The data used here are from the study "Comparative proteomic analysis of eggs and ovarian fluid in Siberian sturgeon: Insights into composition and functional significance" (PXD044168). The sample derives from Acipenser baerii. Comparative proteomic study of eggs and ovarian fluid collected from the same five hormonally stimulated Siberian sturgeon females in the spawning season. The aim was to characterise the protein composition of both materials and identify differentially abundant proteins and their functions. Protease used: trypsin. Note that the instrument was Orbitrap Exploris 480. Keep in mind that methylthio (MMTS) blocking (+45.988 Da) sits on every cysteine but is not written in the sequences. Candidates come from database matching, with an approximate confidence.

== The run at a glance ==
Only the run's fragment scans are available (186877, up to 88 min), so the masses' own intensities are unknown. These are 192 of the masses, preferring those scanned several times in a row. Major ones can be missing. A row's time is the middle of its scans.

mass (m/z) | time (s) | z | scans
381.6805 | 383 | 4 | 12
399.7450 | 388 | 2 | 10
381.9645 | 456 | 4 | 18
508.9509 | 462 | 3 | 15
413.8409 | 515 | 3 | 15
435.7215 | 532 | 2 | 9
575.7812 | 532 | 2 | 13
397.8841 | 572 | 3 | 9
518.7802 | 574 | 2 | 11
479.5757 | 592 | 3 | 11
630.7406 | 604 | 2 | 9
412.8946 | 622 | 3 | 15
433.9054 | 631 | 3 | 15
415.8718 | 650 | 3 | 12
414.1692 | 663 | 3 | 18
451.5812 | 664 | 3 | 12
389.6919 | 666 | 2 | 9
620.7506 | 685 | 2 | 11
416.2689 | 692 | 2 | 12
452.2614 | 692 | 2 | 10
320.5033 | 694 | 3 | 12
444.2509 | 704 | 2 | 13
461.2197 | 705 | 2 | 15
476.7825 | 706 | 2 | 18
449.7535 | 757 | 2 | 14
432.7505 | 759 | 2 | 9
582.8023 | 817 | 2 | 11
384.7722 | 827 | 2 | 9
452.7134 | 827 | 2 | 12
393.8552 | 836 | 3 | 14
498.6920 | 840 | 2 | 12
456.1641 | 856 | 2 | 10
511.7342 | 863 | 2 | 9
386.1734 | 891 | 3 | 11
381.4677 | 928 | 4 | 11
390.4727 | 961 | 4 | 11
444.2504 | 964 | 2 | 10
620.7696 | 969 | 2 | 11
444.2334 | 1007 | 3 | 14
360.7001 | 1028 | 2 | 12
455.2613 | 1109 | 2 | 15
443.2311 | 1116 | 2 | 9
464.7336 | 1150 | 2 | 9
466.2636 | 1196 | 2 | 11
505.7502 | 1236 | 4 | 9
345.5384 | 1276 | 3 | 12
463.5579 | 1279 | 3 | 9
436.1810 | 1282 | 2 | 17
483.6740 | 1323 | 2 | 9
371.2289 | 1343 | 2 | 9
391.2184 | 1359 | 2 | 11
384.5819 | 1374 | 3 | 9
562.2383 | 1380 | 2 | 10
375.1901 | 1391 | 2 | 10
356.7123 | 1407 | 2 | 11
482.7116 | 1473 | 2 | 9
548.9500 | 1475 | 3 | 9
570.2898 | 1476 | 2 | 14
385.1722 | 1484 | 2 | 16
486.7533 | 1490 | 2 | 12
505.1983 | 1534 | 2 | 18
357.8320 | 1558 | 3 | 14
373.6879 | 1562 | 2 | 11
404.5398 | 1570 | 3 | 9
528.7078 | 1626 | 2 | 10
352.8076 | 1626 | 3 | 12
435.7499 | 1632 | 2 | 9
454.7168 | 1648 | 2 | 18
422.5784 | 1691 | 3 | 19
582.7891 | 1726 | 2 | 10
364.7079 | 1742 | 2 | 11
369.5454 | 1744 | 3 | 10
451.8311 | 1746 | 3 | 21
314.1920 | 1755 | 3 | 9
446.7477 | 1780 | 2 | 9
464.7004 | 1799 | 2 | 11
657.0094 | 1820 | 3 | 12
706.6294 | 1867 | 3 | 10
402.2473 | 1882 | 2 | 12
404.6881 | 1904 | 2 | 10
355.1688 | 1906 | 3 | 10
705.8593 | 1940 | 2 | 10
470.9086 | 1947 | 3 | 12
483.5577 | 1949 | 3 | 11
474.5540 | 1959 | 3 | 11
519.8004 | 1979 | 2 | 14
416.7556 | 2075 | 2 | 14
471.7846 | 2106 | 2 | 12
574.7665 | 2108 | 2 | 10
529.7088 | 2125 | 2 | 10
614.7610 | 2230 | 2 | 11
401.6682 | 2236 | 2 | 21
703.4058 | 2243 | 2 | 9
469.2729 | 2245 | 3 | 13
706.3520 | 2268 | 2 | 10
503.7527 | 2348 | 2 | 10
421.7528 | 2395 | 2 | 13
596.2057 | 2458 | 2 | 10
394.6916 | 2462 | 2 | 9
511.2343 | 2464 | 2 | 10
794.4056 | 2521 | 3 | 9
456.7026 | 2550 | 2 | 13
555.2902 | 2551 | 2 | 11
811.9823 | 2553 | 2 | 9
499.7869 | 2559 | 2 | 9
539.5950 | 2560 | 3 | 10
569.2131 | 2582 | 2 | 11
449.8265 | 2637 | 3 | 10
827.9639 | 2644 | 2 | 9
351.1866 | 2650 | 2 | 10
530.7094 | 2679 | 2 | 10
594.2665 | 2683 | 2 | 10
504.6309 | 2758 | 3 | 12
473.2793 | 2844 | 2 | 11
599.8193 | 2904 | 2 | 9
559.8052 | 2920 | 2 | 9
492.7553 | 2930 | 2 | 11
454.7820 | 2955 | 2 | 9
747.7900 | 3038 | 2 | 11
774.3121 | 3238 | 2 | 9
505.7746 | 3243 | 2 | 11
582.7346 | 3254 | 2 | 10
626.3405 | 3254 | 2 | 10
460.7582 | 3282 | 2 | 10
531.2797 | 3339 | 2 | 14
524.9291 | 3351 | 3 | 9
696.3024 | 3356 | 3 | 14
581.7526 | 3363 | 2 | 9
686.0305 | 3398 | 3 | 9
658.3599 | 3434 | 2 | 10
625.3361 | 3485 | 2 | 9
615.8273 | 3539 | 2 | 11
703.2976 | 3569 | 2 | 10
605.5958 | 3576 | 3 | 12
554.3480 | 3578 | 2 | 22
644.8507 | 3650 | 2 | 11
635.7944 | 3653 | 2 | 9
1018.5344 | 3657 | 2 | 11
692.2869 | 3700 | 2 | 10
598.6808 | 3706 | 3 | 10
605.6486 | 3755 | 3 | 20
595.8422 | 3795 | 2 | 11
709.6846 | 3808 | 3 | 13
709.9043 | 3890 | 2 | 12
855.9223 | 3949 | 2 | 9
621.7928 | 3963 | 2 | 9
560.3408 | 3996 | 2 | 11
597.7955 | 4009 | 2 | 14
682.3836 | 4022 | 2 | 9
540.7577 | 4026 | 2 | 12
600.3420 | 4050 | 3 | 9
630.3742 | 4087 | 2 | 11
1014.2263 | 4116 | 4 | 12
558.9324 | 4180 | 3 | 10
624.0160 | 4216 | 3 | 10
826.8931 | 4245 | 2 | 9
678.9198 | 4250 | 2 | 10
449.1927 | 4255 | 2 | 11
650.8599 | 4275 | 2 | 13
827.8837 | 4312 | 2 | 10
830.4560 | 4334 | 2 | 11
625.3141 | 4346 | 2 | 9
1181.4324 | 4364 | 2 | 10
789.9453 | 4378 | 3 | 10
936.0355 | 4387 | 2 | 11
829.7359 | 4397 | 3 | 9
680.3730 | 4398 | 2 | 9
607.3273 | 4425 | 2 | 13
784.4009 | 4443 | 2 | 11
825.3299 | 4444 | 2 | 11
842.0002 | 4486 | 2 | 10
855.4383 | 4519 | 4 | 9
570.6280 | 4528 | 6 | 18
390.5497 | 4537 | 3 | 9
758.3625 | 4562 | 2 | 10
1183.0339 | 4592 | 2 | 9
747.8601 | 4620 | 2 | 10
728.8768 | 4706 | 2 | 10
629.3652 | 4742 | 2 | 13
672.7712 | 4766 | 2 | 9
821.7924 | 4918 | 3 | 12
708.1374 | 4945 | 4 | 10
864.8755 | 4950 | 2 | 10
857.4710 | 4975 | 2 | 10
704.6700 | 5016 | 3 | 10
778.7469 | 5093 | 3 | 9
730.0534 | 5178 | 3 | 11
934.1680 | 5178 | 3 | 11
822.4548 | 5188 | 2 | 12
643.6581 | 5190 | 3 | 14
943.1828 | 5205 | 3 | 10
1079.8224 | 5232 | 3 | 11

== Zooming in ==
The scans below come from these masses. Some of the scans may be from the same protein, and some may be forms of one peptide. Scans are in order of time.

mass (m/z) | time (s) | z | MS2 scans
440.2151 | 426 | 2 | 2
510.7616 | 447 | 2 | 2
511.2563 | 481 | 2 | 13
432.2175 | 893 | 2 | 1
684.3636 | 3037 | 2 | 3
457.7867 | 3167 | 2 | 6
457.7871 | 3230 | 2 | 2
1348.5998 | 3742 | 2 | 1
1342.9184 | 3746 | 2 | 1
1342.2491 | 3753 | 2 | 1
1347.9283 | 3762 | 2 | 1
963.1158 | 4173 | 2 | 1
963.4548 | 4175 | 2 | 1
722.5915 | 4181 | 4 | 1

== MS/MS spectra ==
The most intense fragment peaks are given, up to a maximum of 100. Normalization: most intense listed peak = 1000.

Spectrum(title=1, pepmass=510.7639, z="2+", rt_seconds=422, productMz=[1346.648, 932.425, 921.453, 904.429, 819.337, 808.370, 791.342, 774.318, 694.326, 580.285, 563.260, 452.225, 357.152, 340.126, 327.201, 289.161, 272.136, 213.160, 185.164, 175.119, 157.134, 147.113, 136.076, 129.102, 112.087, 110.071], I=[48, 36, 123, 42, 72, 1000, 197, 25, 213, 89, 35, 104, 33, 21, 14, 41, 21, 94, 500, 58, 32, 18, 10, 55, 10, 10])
Potential peptides:
#1 VINNQYNR: likely, 70%
#2 VLNNQYNR: long shot, 30%
Protein: Zona pellucida AX (ZPAX, A0A1S6PDB2, Acipenser ruthenus)
Identified fragments (best match): 175.119: y1 | 289.161: y2 | 452.225: y3 | 580.285: y4 | 694.326: y5 | 808.370: y6 | 921.453: y7 | 213.160: b2 | 327.201: b3 | 272.136: y2-NH3 | 563.260: y4-NH3 | 791.342: y6-NH3 | 904.429: y7-NH3 | 185.164: a2 | 357.152: internal-NNQ | 112.087: immonium R-NH3 | 136.076: immonium Y

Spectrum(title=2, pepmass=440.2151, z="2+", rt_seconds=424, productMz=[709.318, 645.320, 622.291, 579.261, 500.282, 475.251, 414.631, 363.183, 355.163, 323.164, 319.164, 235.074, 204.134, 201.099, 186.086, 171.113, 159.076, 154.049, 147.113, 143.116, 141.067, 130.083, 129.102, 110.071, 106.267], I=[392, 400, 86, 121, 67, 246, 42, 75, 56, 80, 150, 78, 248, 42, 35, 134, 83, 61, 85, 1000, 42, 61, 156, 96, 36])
Potential peptides:
#1 GISM(ox)GVDGK: near certain, 99%
Protein: Zona pellucida AX (ZPAX, A0A1S6PDB2, Acipenser ruthenus)
Identified fragments: 147.113: y1 | 204.134: y2 | 319.164: y3 | 475.251: y5 | 622.291: y6 | 709.318: y7 | 355.163: y7(2+) | 171.113: b2 | 129.102: y1-H2O | 645.320: y7-CH4SO | 323.164: y7-CH4SO(2+) | 143.116: a2 | 235.074: internal-SM(ox)

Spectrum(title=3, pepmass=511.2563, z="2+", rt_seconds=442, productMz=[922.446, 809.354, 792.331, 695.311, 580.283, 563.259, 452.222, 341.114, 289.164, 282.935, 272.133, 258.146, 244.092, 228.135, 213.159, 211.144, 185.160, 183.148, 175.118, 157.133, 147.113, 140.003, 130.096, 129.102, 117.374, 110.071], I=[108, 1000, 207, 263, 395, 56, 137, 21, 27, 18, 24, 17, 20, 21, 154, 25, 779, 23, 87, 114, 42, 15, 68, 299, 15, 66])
Potential peptides:
#1 VINN(deam)QYNR: toss-up, 50%
#2 VLNN(deam)QYNR: toss-up, 50%
Protein: Zona pellucida AX (ZPAX, A0A1S6PDB2, Acipenser ruthenus)
Identified fragments (best match): 175.118: y1 | 289.164: y2 | 452.222: y3 | 580.283: y4 | 695.311: y5 | 809.354: y6 | 922.446: y7 | 213.159: b2 | 272.133: y2-NH3 | 563.259: y4-NH3 | 792.331: y6-NH3 | 228.135: internal-IN | 244.092: internal-N(deam)Q

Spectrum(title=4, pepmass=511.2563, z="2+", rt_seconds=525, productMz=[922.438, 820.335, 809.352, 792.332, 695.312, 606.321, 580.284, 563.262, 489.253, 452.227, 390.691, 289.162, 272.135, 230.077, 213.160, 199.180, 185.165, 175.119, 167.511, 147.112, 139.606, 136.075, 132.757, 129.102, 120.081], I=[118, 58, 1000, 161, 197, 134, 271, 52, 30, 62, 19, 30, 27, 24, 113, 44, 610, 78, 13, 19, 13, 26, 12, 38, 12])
Potential peptides:
#1 VINN(deam)QYNR: toss-up, 50%
#2 VLNN(deam)QYNR: toss-up, 50%
Protein: Zona pellucida AX (ZPAX, A0A1S6PDB2, Acipenser ruthenus)
Identified fragments (best match): 175.119: y1 | 289.162: y2 | 452.227: y3 | 580.284: y4 | 695.312: y5 | 809.352: y6 | 922.438: y7 | 213.160: b2 | 272.135: y2-NH3 | 563.262: y4-NH3 | 792.332: y6-NH3 | 185.165: a2 | 230.077: internal-NN(deam) | 136.075: immonium Y

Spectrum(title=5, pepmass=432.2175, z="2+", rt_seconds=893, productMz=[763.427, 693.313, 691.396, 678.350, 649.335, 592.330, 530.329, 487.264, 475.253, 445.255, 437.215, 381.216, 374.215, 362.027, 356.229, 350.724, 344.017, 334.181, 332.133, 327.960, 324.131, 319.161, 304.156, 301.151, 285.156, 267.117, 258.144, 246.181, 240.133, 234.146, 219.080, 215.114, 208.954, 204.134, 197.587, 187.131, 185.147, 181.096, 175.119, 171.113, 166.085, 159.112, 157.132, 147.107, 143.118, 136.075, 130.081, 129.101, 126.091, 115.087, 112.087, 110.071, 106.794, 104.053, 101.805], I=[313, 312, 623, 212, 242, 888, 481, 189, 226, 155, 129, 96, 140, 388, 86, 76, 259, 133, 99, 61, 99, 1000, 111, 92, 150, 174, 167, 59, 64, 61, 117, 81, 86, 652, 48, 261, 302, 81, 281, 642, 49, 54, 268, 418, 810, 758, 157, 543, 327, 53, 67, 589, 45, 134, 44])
Relative to scan 2, this peptide measures about 16.00 Da lighter. The peaks in common include scan 2's b2, y2, y3 and y5.
Potential peptides:
#1 GISMGVDGK: near certain, 98%
Protein: Zona pellucida AX (ZPAX, A0A1S6PDB2, Acipenser ruthenus)
Identified fragments: 204.134: y2 | 319.161: y3 | 475.253: y5 | 171.113: b2 | 258.144: b3 | 129.101: y1-H2O | 301.151: y3-H2O | 240.133: b3-H2O | 143.118: a2 | 104.053: immonium M

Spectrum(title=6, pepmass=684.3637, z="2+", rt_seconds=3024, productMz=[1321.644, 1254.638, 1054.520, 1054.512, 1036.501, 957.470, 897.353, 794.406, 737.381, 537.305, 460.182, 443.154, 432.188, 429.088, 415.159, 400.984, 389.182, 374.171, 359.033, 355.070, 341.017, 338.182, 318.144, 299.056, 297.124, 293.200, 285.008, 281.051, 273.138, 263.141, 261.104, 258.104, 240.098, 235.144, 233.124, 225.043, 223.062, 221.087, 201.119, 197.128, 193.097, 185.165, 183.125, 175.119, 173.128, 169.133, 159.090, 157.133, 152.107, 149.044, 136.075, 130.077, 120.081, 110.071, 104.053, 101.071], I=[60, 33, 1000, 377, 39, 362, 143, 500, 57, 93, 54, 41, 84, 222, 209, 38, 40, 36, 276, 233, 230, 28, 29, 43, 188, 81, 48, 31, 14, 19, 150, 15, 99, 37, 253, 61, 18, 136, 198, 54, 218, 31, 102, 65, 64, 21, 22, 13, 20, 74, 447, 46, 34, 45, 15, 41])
Potential peptides:
#1 ISIPYGAEGGYLK: near certain, 99%
Protein: Zona pellucida AX (ZPAX, A0A1S6PDB2, Acipenser ruthenus)
Identified fragments: 537.305: y5 | 737.381: y7 | 794.406: y8 | 957.470: y9 | 1054.520: y10 | 1254.638: y12 | 1036.501: y10-H2O | 173.128: a2 | 318.144: internal-PYG | 389.182: internal-PYGA | 136.075: immonium Y

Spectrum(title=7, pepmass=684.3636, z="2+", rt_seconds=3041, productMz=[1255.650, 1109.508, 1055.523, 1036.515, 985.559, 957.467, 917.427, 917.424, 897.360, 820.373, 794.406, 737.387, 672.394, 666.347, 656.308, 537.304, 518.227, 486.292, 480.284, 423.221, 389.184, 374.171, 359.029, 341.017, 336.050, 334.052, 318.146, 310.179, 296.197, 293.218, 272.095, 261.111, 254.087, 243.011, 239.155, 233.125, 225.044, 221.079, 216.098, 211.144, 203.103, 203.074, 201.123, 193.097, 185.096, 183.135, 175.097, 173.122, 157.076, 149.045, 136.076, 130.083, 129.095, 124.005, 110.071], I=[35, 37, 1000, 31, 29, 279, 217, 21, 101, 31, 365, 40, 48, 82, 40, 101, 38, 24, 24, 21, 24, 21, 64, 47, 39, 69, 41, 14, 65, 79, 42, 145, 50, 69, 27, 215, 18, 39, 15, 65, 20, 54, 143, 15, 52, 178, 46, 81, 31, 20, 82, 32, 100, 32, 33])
The same precursor as scan 6 and at about the same time. Recurring here: scan 6's y5, y7, y8 and y9.
Potential peptides:
#1 ISIPYGAEGGYLK: near certain, 99%
Protein: Zona pellucida AX (ZPAX, A0A1S6PDB2, Acipenser ruthenus)
Identified fragments: 480.284: y4 | 537.304: y5 | 666.347: y6 | 737.387: y7 | 794.406: y8 | 957.467: y9 | 201.123: b2 | 1036.515: y10-H2O | 296.197: b3-H2O | 318.146: internal-PYG | 389.184: internal-PYGA | 518.227: internal-PYGAE | 136.076: immonium Y

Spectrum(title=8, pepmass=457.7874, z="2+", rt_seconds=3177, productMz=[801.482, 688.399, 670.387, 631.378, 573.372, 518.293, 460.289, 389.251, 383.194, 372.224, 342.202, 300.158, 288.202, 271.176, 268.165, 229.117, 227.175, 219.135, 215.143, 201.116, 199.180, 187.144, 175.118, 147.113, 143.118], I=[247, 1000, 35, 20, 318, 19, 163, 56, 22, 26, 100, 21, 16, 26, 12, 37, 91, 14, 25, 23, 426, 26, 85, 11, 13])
Potential peptides:
#1 LLDLATIR: near certain, 99%
Protein: Zona pellucida AX (ZPAX, A0A1S6PDB2, Acipenser ruthenus)
Identified fragments: 175.118: y1 | 288.202: y2 | 389.251: y3 | 460.289: y4 | 573.372: y5 | 688.399: y6 | 801.482: y7 | 227.175: b2 | 342.202: b3 | 271.176: y2-NH3 | 372.224: y3-NH3 | 670.387: y6-H2O | 199.180: a2 | 229.117: internal-LD | 300.158: internal-DLA

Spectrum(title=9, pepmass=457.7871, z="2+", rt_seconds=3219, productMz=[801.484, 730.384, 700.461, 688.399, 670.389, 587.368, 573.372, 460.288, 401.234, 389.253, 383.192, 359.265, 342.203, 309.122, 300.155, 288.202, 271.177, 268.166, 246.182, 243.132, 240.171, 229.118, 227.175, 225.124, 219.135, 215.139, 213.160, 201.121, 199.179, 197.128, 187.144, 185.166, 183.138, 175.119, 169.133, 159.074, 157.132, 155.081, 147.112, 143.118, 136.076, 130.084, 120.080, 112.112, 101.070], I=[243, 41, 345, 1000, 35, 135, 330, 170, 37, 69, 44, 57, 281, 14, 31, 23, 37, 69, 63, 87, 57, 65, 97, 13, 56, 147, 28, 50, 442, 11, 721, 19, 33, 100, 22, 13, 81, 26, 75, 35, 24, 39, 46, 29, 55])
Same precursor as scan 8. The peaks in common include scan 8's b3, y1, y2, y3, y4, y5, y6 and y7.
Potential peptides:
#1 LLDLATIR: near certain, 99%
Protein: Zona pellucida AX (ZPAX, A0A1S6PDB2, Acipenser ruthenus)
Identified fragments: 175.119: y1 | 288.202: y2 | 389.253: y3 | 460.288: y4 | 573.372: y5 | 688.399: y6 | 801.484: y7 | 227.175: b2 | 342.203: b3 | 271.177: y2-NH3 | 670.389: y6-H2O | 199.179: a2 | 187.144: internal-TI-CO | 197.128: internal-TI-H2O | 215.139: internal-TI | 229.118: internal-LD | 300.155: internal-DLA

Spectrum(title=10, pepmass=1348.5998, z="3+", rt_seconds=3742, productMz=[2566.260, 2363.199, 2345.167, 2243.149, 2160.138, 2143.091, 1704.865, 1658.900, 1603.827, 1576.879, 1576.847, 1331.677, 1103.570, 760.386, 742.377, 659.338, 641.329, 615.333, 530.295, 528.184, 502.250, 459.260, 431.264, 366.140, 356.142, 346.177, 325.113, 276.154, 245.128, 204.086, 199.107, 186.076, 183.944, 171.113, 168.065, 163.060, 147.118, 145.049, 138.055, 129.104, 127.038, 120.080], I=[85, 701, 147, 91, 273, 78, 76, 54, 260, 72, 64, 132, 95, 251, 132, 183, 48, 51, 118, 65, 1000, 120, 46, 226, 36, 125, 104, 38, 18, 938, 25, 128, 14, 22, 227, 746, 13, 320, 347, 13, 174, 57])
Potential peptides:
#1 TPFIAETPFVINNTIPEEK with an N-glycan of about 1882 Da, composition not settled, taking the precursor as the M+2 isotope peak: very likely, 90%
Protein: Zona pellucida AX (ZPAX, A0A1S6PDB2, Acipenser ruthenus)
Identified fragments: 276.154: y2 | 502.250: y4 | 615.333: y5 | 199.107: b2 | 346.177: b3 | 459.260: b4 | 530.295: b5 | 659.338: b6 | 760.386: b7 | 1103.570: b10 | 641.329: b6-H2O | 742.377: b7-H2O | 171.113: a2 | 431.264: a4 | 138.055: ox HexNAc fragment | 168.065: ox HexNAc-2H2O | 186.076: ox HexNAc-H2O | 204.086: ox HexNAc | 366.140: ox HexHexNAc | 2363.199: Y1 | 2566.260: Y2 | 245.128: internal-PF | 356.142: internal-PEE | 120.080: immonium F

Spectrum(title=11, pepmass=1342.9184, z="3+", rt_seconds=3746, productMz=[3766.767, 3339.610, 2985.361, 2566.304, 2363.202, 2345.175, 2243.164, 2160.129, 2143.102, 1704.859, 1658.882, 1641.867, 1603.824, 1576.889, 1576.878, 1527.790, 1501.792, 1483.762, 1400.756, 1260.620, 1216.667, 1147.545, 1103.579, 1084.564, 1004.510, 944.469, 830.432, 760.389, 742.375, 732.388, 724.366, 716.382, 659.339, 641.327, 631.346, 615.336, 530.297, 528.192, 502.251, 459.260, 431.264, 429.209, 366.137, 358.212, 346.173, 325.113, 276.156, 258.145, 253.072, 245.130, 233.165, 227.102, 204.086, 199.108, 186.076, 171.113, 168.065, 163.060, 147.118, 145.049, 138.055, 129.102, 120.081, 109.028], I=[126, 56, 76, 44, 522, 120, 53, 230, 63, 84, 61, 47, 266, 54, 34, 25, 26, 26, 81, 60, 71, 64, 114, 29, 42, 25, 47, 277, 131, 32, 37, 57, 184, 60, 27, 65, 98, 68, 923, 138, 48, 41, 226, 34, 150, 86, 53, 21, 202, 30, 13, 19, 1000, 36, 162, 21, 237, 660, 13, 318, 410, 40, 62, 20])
Potential peptides:
#1 TPFIAETPFVIN(HexNAc2Hex9)NTIPEEK isolated at M+2: very likely, 90%
Protein: Zona pellucida AX (ZPAX, A0A1S6PDB2, Acipenser ruthenus)
Identified fragments: 276.156: y2 | 502.251: y4 | 615.336: y5 | 716.382: y6 | 830.432: y7 | 944.469: y8 | 1400.756: y12 | 1501.792: y13 | 199.108: b2 | 346.173: b3 | 459.260: b4 | 530.297: b5 | 659.339: b6 | 760.389: b7 | 1004.510: b9 | 1103.579: b10 | 1216.667: b11 | 1658.882: b15 | 129.102: y1-H2O | 258.145: y2-H2O | 641.327: b6-H2O | 742.375: b7-H2O | 1527.790: b14-H2O | 1641.867: b15-NH3 | 171.113: a2 | 431.264: a4 | 631.346: a6 | 732.388: a7 | 138.055: ox HexNAc fragment | 168.065: ox HexNAc-2H2O | 186.076: ox HexNAc-H2O | 204.086: ox HexNAc | 366.137: ox HexHexNAc | 528.192: ox Hex2HexNAc | 2160.129: Y0 | 2363.202: Y1 | 2566.304: Y2 | 227.102: internal-PE | 245.130: internal-PF | 358.212: internal-PFI | 120.081: immonium F

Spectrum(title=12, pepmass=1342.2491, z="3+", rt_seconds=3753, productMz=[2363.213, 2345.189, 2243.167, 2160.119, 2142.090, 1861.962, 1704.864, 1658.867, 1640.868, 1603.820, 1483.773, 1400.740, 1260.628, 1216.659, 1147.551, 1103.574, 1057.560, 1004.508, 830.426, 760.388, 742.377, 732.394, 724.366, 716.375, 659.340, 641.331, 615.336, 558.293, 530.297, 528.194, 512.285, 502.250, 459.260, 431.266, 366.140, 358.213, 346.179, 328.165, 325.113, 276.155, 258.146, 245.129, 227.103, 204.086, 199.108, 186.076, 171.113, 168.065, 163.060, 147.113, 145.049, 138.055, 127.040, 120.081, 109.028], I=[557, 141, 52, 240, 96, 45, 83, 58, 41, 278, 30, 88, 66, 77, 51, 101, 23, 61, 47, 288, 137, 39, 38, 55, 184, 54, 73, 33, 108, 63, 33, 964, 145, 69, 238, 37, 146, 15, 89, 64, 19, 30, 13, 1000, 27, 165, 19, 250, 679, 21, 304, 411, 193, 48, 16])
Potential peptides:
#1 TPFIAETPFVIN(HexNAc2Hex9)NTIPEEK: very likely, 90%
Protein: Zona pellucida AX (ZPAX, A0A1S6PDB2, Acipenser ruthenus)
Identified fragments: 147.113: y1 | 276.155: y2 | 502.250: y4 | 615.336: y5 | 716.375: y6 | 830.426: y7 | 1057.560: y9 | 1400.740: y12 | 199.108: b2 | 346.179: b3 | 459.260: b4 | 530.297: b5 | 659.340: b6 | 760.388: b7 | 1004.508: b9 | 1103.574: b10 | 1216.659: b11 | 1658.867: b15 | 258.146: y2-H2O | 1483.773: y13-H2O | 328.165: b3-H2O | 512.285: b5-H2O | 641.331: b6-H2O | 742.377: b7-H2O | 1640.868: b15-H2O | 171.113: a2 | 431.266: a4 | 732.394: a7 | 138.055: ox HexNAc fragment | 168.065: ox HexNAc-2H2O | 186.076: ox HexNAc-H2O | 204.086: ox HexNAc | 366.140: ox HexHexNAc | 528.194: ox Hex2HexNAc | 2160.119: Y0 | 2363.213: Y1 | 227.103: internal-PE | 245.129: internal-PF | 358.213: internal-PFI | 558.293: internal-PFIAE | 120.081: immonium F

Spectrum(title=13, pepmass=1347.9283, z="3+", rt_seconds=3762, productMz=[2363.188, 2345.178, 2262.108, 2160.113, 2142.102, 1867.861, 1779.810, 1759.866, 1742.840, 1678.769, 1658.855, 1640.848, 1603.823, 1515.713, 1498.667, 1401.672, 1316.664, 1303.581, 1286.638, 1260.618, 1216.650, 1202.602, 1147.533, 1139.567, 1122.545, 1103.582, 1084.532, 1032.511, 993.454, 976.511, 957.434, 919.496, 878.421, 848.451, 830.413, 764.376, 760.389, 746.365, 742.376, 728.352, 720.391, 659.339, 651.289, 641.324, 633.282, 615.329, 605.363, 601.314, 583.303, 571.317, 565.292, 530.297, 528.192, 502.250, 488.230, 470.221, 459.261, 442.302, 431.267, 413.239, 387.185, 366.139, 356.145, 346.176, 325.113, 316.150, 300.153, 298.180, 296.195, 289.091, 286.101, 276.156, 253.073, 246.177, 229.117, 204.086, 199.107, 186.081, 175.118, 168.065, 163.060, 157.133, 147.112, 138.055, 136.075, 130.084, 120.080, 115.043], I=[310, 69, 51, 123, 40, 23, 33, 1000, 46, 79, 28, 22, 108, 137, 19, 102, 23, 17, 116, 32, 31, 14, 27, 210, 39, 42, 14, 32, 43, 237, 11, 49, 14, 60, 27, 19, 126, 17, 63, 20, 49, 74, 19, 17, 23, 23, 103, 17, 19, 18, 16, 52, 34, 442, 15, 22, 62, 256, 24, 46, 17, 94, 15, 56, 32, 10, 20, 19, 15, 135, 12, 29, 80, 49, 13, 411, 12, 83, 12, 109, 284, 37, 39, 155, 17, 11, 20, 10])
Potential peptides:
#1 TPFIAETPFVINNTIPEEK carrying about 1882 Da of N-glycan of unsettled composition: very likely, 90%
Protein: Zona pellucida AX (ZPAX, A0A1S6PDB2, Acipenser ruthenus)
Identified fragments: 147.112: y1 | 276.156: y2 | 502.250: y4 | 615.329: y5 | 830.413: y7 | 199.107: b2 | 346.176: b3 | 459.261: b4 | 530.297: b5 | 659.339: b6 | 760.389: b7 | 1103.582: b10 | 1216.650: b11 | 1658.855: b15 | 130.084: y1-NH3 | 387.185: y3-H2O | 1286.638: y11-NH3 | 641.324: b6-H2O | 742.376: b7-H2O | 1640.848: b15-H2O | 431.267: a4 | 138.055: ox HexNAc fragment | 168.065: ox HexNAc-2H2O | 204.086: ox HexNAc | 366.139: ox HexHexNAc | 528.192: ox Hex2HexNAc | 2160.113: Y0 | 2363.188: Y1 | 356.145: internal-PEE | 120.080: immonium F

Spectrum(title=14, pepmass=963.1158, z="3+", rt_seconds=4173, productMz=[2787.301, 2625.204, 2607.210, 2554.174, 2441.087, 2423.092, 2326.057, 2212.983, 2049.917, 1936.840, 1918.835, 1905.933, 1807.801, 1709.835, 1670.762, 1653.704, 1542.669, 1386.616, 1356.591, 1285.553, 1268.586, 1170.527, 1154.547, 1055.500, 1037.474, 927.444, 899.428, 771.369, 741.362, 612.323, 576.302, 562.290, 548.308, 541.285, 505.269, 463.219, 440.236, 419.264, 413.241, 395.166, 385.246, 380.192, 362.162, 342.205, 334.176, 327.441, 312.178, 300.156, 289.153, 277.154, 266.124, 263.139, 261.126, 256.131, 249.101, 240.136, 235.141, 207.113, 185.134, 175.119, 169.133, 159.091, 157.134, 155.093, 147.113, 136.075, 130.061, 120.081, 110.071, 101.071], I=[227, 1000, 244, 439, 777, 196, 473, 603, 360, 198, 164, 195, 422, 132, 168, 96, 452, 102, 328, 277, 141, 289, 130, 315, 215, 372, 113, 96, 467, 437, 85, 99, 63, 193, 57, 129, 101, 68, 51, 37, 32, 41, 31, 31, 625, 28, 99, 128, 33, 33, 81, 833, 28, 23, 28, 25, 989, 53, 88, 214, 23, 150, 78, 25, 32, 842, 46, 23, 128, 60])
Potential peptides:
#1 VYAIDLYLEHQWADDQWEATQHR: near certain, 99%
Protein: Zona pellucida AX (ZPAX, A0A1S6PDB2, Acipenser ruthenus)
Identified fragments: 175.119: y1 | 312.178: y2 | 440.236: y3 | 541.285: y4 | 612.323: y5 | 741.362: y6 | 927.444: y7 | 1055.500: y8 | 1170.527: y9 | 1285.553: y10 | 1356.591: y11 | 1542.669: y12 | 1807.801: y14 | 1936.840: y15 | 2049.917: y16 | 2212.983: y17 | 2326.057: y18 | 2441.087: y19 | 2554.174: y20 | 2625.204: y21 | 263.139: b2 | 334.176: b3 | 562.290: b5 | 1653.704: y13-NH3 | 1918.835: y15-H2O | 2423.092: y19-H2O | 1268.586: y20-H2O(2+) | 2607.210: y21-H2O | 235.141: a2 | 266.124: internal-HQ | 277.154: internal-LY | 300.156: internal-AID | 380.192: internal-LEH | 395.166: internal-EHQ | 413.241: internal-AIDL | 463.219: internal-YAID | 505.269: internal-IDLY | 101.071: immonium Q | 110.071: immonium H | 136.075: immonium Y | 159.091: immonium W

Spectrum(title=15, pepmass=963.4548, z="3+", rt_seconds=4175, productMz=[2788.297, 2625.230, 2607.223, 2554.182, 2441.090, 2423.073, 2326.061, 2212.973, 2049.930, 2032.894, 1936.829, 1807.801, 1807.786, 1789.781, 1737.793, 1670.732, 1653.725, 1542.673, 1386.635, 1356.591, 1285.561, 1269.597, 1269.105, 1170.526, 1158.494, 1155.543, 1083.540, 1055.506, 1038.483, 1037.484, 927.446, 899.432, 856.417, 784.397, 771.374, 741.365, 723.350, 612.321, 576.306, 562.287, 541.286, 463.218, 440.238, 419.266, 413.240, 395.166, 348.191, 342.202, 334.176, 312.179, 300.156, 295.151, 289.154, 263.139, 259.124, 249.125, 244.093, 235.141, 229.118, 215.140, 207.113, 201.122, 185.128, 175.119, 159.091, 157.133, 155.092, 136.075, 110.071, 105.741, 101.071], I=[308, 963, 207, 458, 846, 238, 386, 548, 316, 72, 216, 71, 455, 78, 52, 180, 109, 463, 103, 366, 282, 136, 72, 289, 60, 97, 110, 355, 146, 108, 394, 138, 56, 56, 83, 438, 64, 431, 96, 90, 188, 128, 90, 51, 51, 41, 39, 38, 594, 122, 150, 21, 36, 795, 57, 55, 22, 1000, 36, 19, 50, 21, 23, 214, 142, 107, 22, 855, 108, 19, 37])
Potential peptides:
#1 VYAIDLYLEHQWADDQWEATQHR isolated at M+1: near certain, 99%
Protein: Zona pellucida AX (ZPAX, A0A1S6PDB2, Acipenser ruthenus)
Identified fragments: 175.119: y1 | 312.179: y2 | 440.238: y3 | 541.286: y4 | 612.321: y5 | 741.365: y6 | 927.446: y7 | 1055.506: y8 | 1170.526: y9 | 1285.561: y10 | 1356.591: y11 | 1542.673: y12 | 1670.732: y13 | 1807.786: y14 | 1936.829: y15 | 2049.930: y16 | 2212.973: y17 | 2326.061: y18 | 2441.090: y19 | 2554.182: y20 | 2625.230: y21 | 2788.297: y22 | 263.139: b2 | 334.176: b3 | 562.287: b5 | 295.151: y2-NH3 | 723.350: y6-H2O | 1037.484: y8-H2O | 1038.483: y8-NH3 | 1653.725: y13-NH3 | 1789.781: y14-H2O | 2032.894: y16-NH3 | 2423.073: y19-H2O | 2607.223: y21-H2O | 235.141: a2 | 157.133: internal-AI-CO | 185.128: internal-AI | 201.122: internal-ID-CO | 229.118: internal-ID | 244.093: internal-DQ | 300.156: internal-AID | 342.202: internal-IDL | 348.191: internal-YAI | 395.166: internal-EHQ | 413.240: internal-AIDL | 463.218: internal-YAID | 101.071: immonium Q | 110.071: immonium H | 136.075: immonium Y | 159.091: immonium W

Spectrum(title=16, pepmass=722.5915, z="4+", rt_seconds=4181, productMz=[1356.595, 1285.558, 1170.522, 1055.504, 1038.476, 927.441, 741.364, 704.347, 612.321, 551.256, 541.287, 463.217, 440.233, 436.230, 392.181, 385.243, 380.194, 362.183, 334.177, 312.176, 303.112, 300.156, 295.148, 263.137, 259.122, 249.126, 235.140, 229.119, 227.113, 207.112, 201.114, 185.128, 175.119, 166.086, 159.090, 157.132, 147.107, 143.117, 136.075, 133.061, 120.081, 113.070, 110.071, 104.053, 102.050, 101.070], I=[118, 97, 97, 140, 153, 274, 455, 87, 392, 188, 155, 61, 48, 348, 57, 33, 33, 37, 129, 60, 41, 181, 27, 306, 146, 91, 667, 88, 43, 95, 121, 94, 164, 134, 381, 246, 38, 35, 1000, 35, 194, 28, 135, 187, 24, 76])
The same neutral mass as scan 14, at another charge and at about the same time. Recurring here: scan 14's y4, y5, y6, y7, y8, y9, y10 and y11.
Potential peptides:
#1 VYAIDLYLEHQWADDQWEATQHR: near certain, 99%
Protein: Zona pellucida AX (ZPAX, A0A1S6PDB2, Acipenser ruthenus)
Identified fragments: 175.119: y1 | 312.176: y2 | 440.233: y3 | 541.287: y4 | 612.321: y5 | 741.364: y6 | 927.441: y7 | 1055.504: y8 | 1170.522: y9 | 1285.558: y10 | 1356.595: y11 | 263.137: b2 | 334.177: b3 | 295.148: y2-NH3 | 362.183: y6-H2O(2+) | 1038.476: y8-NH3 | 235.140: a2 | 157.132: internal-AI-CO | 185.128: internal-AI | 229.119: internal-ID | 300.156: internal-AID | 380.194: internal-LEH | 392.181: internal-DLY | 463.217: internal-YAID | 101.070: immonium Q | 110.071: immonium H | 136.075: immonium Y | 159.090: immonium W

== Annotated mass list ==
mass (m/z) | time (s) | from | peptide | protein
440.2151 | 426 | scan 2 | GISM(ox)GVDGK | ZPAX
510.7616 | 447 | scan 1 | VINNQYNR (I or L uncertain) | ZPAX
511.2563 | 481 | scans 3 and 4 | VINN(deam)QYNR (I or L uncertain) | ZPAX
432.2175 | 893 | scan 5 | GISMGVDGK | ZPAX
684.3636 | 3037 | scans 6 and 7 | ISIPYGAEGGYLK | ZPAX
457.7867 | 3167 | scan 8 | LLDLATIR | ZPAX
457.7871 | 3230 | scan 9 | LLDLATIR | ZPAX
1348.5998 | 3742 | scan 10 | TPFIAETPFVINNTIPEEK plus an N-glycan near 1882 Da; its composition is open, taking the precursor as the M+2 isotope peak | ZPAX
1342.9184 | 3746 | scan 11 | TPFIAETPFVIN(HexNAc2Hex9)NTIPEEK isolated at M+2 | ZPAX
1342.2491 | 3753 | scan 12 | TPFIAETPFVIN(HexNAc2Hex9)NTIPEEK | ZPAX
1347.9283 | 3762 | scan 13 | TPFIAETPFVINNTIPEEK carrying about 1882 Da of N-glycan of unsettled composition | ZPAX
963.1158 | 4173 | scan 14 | VYAIDLYLEHQWADDQWEATQHR | ZPAX
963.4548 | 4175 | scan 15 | VYAIDLYLEHQWADDQWEATQHR isolated at M+1 | ZPAX
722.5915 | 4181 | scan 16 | VYAIDLYLEHQWADDQWEATQHR | ZPAX

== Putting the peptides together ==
- Scans 1, 2, 3, 4, 5, 6, 7, 8, 9, 10, 11, 12, 13, 14, 15 and 16: 6 peptides of Zona pellucida AX (ZPAX, A0A1S6PDB2, Acipenser ruthenus). These scans cover residues 169-185, 200-212, 215-245 and 252-270 of its 832 residues.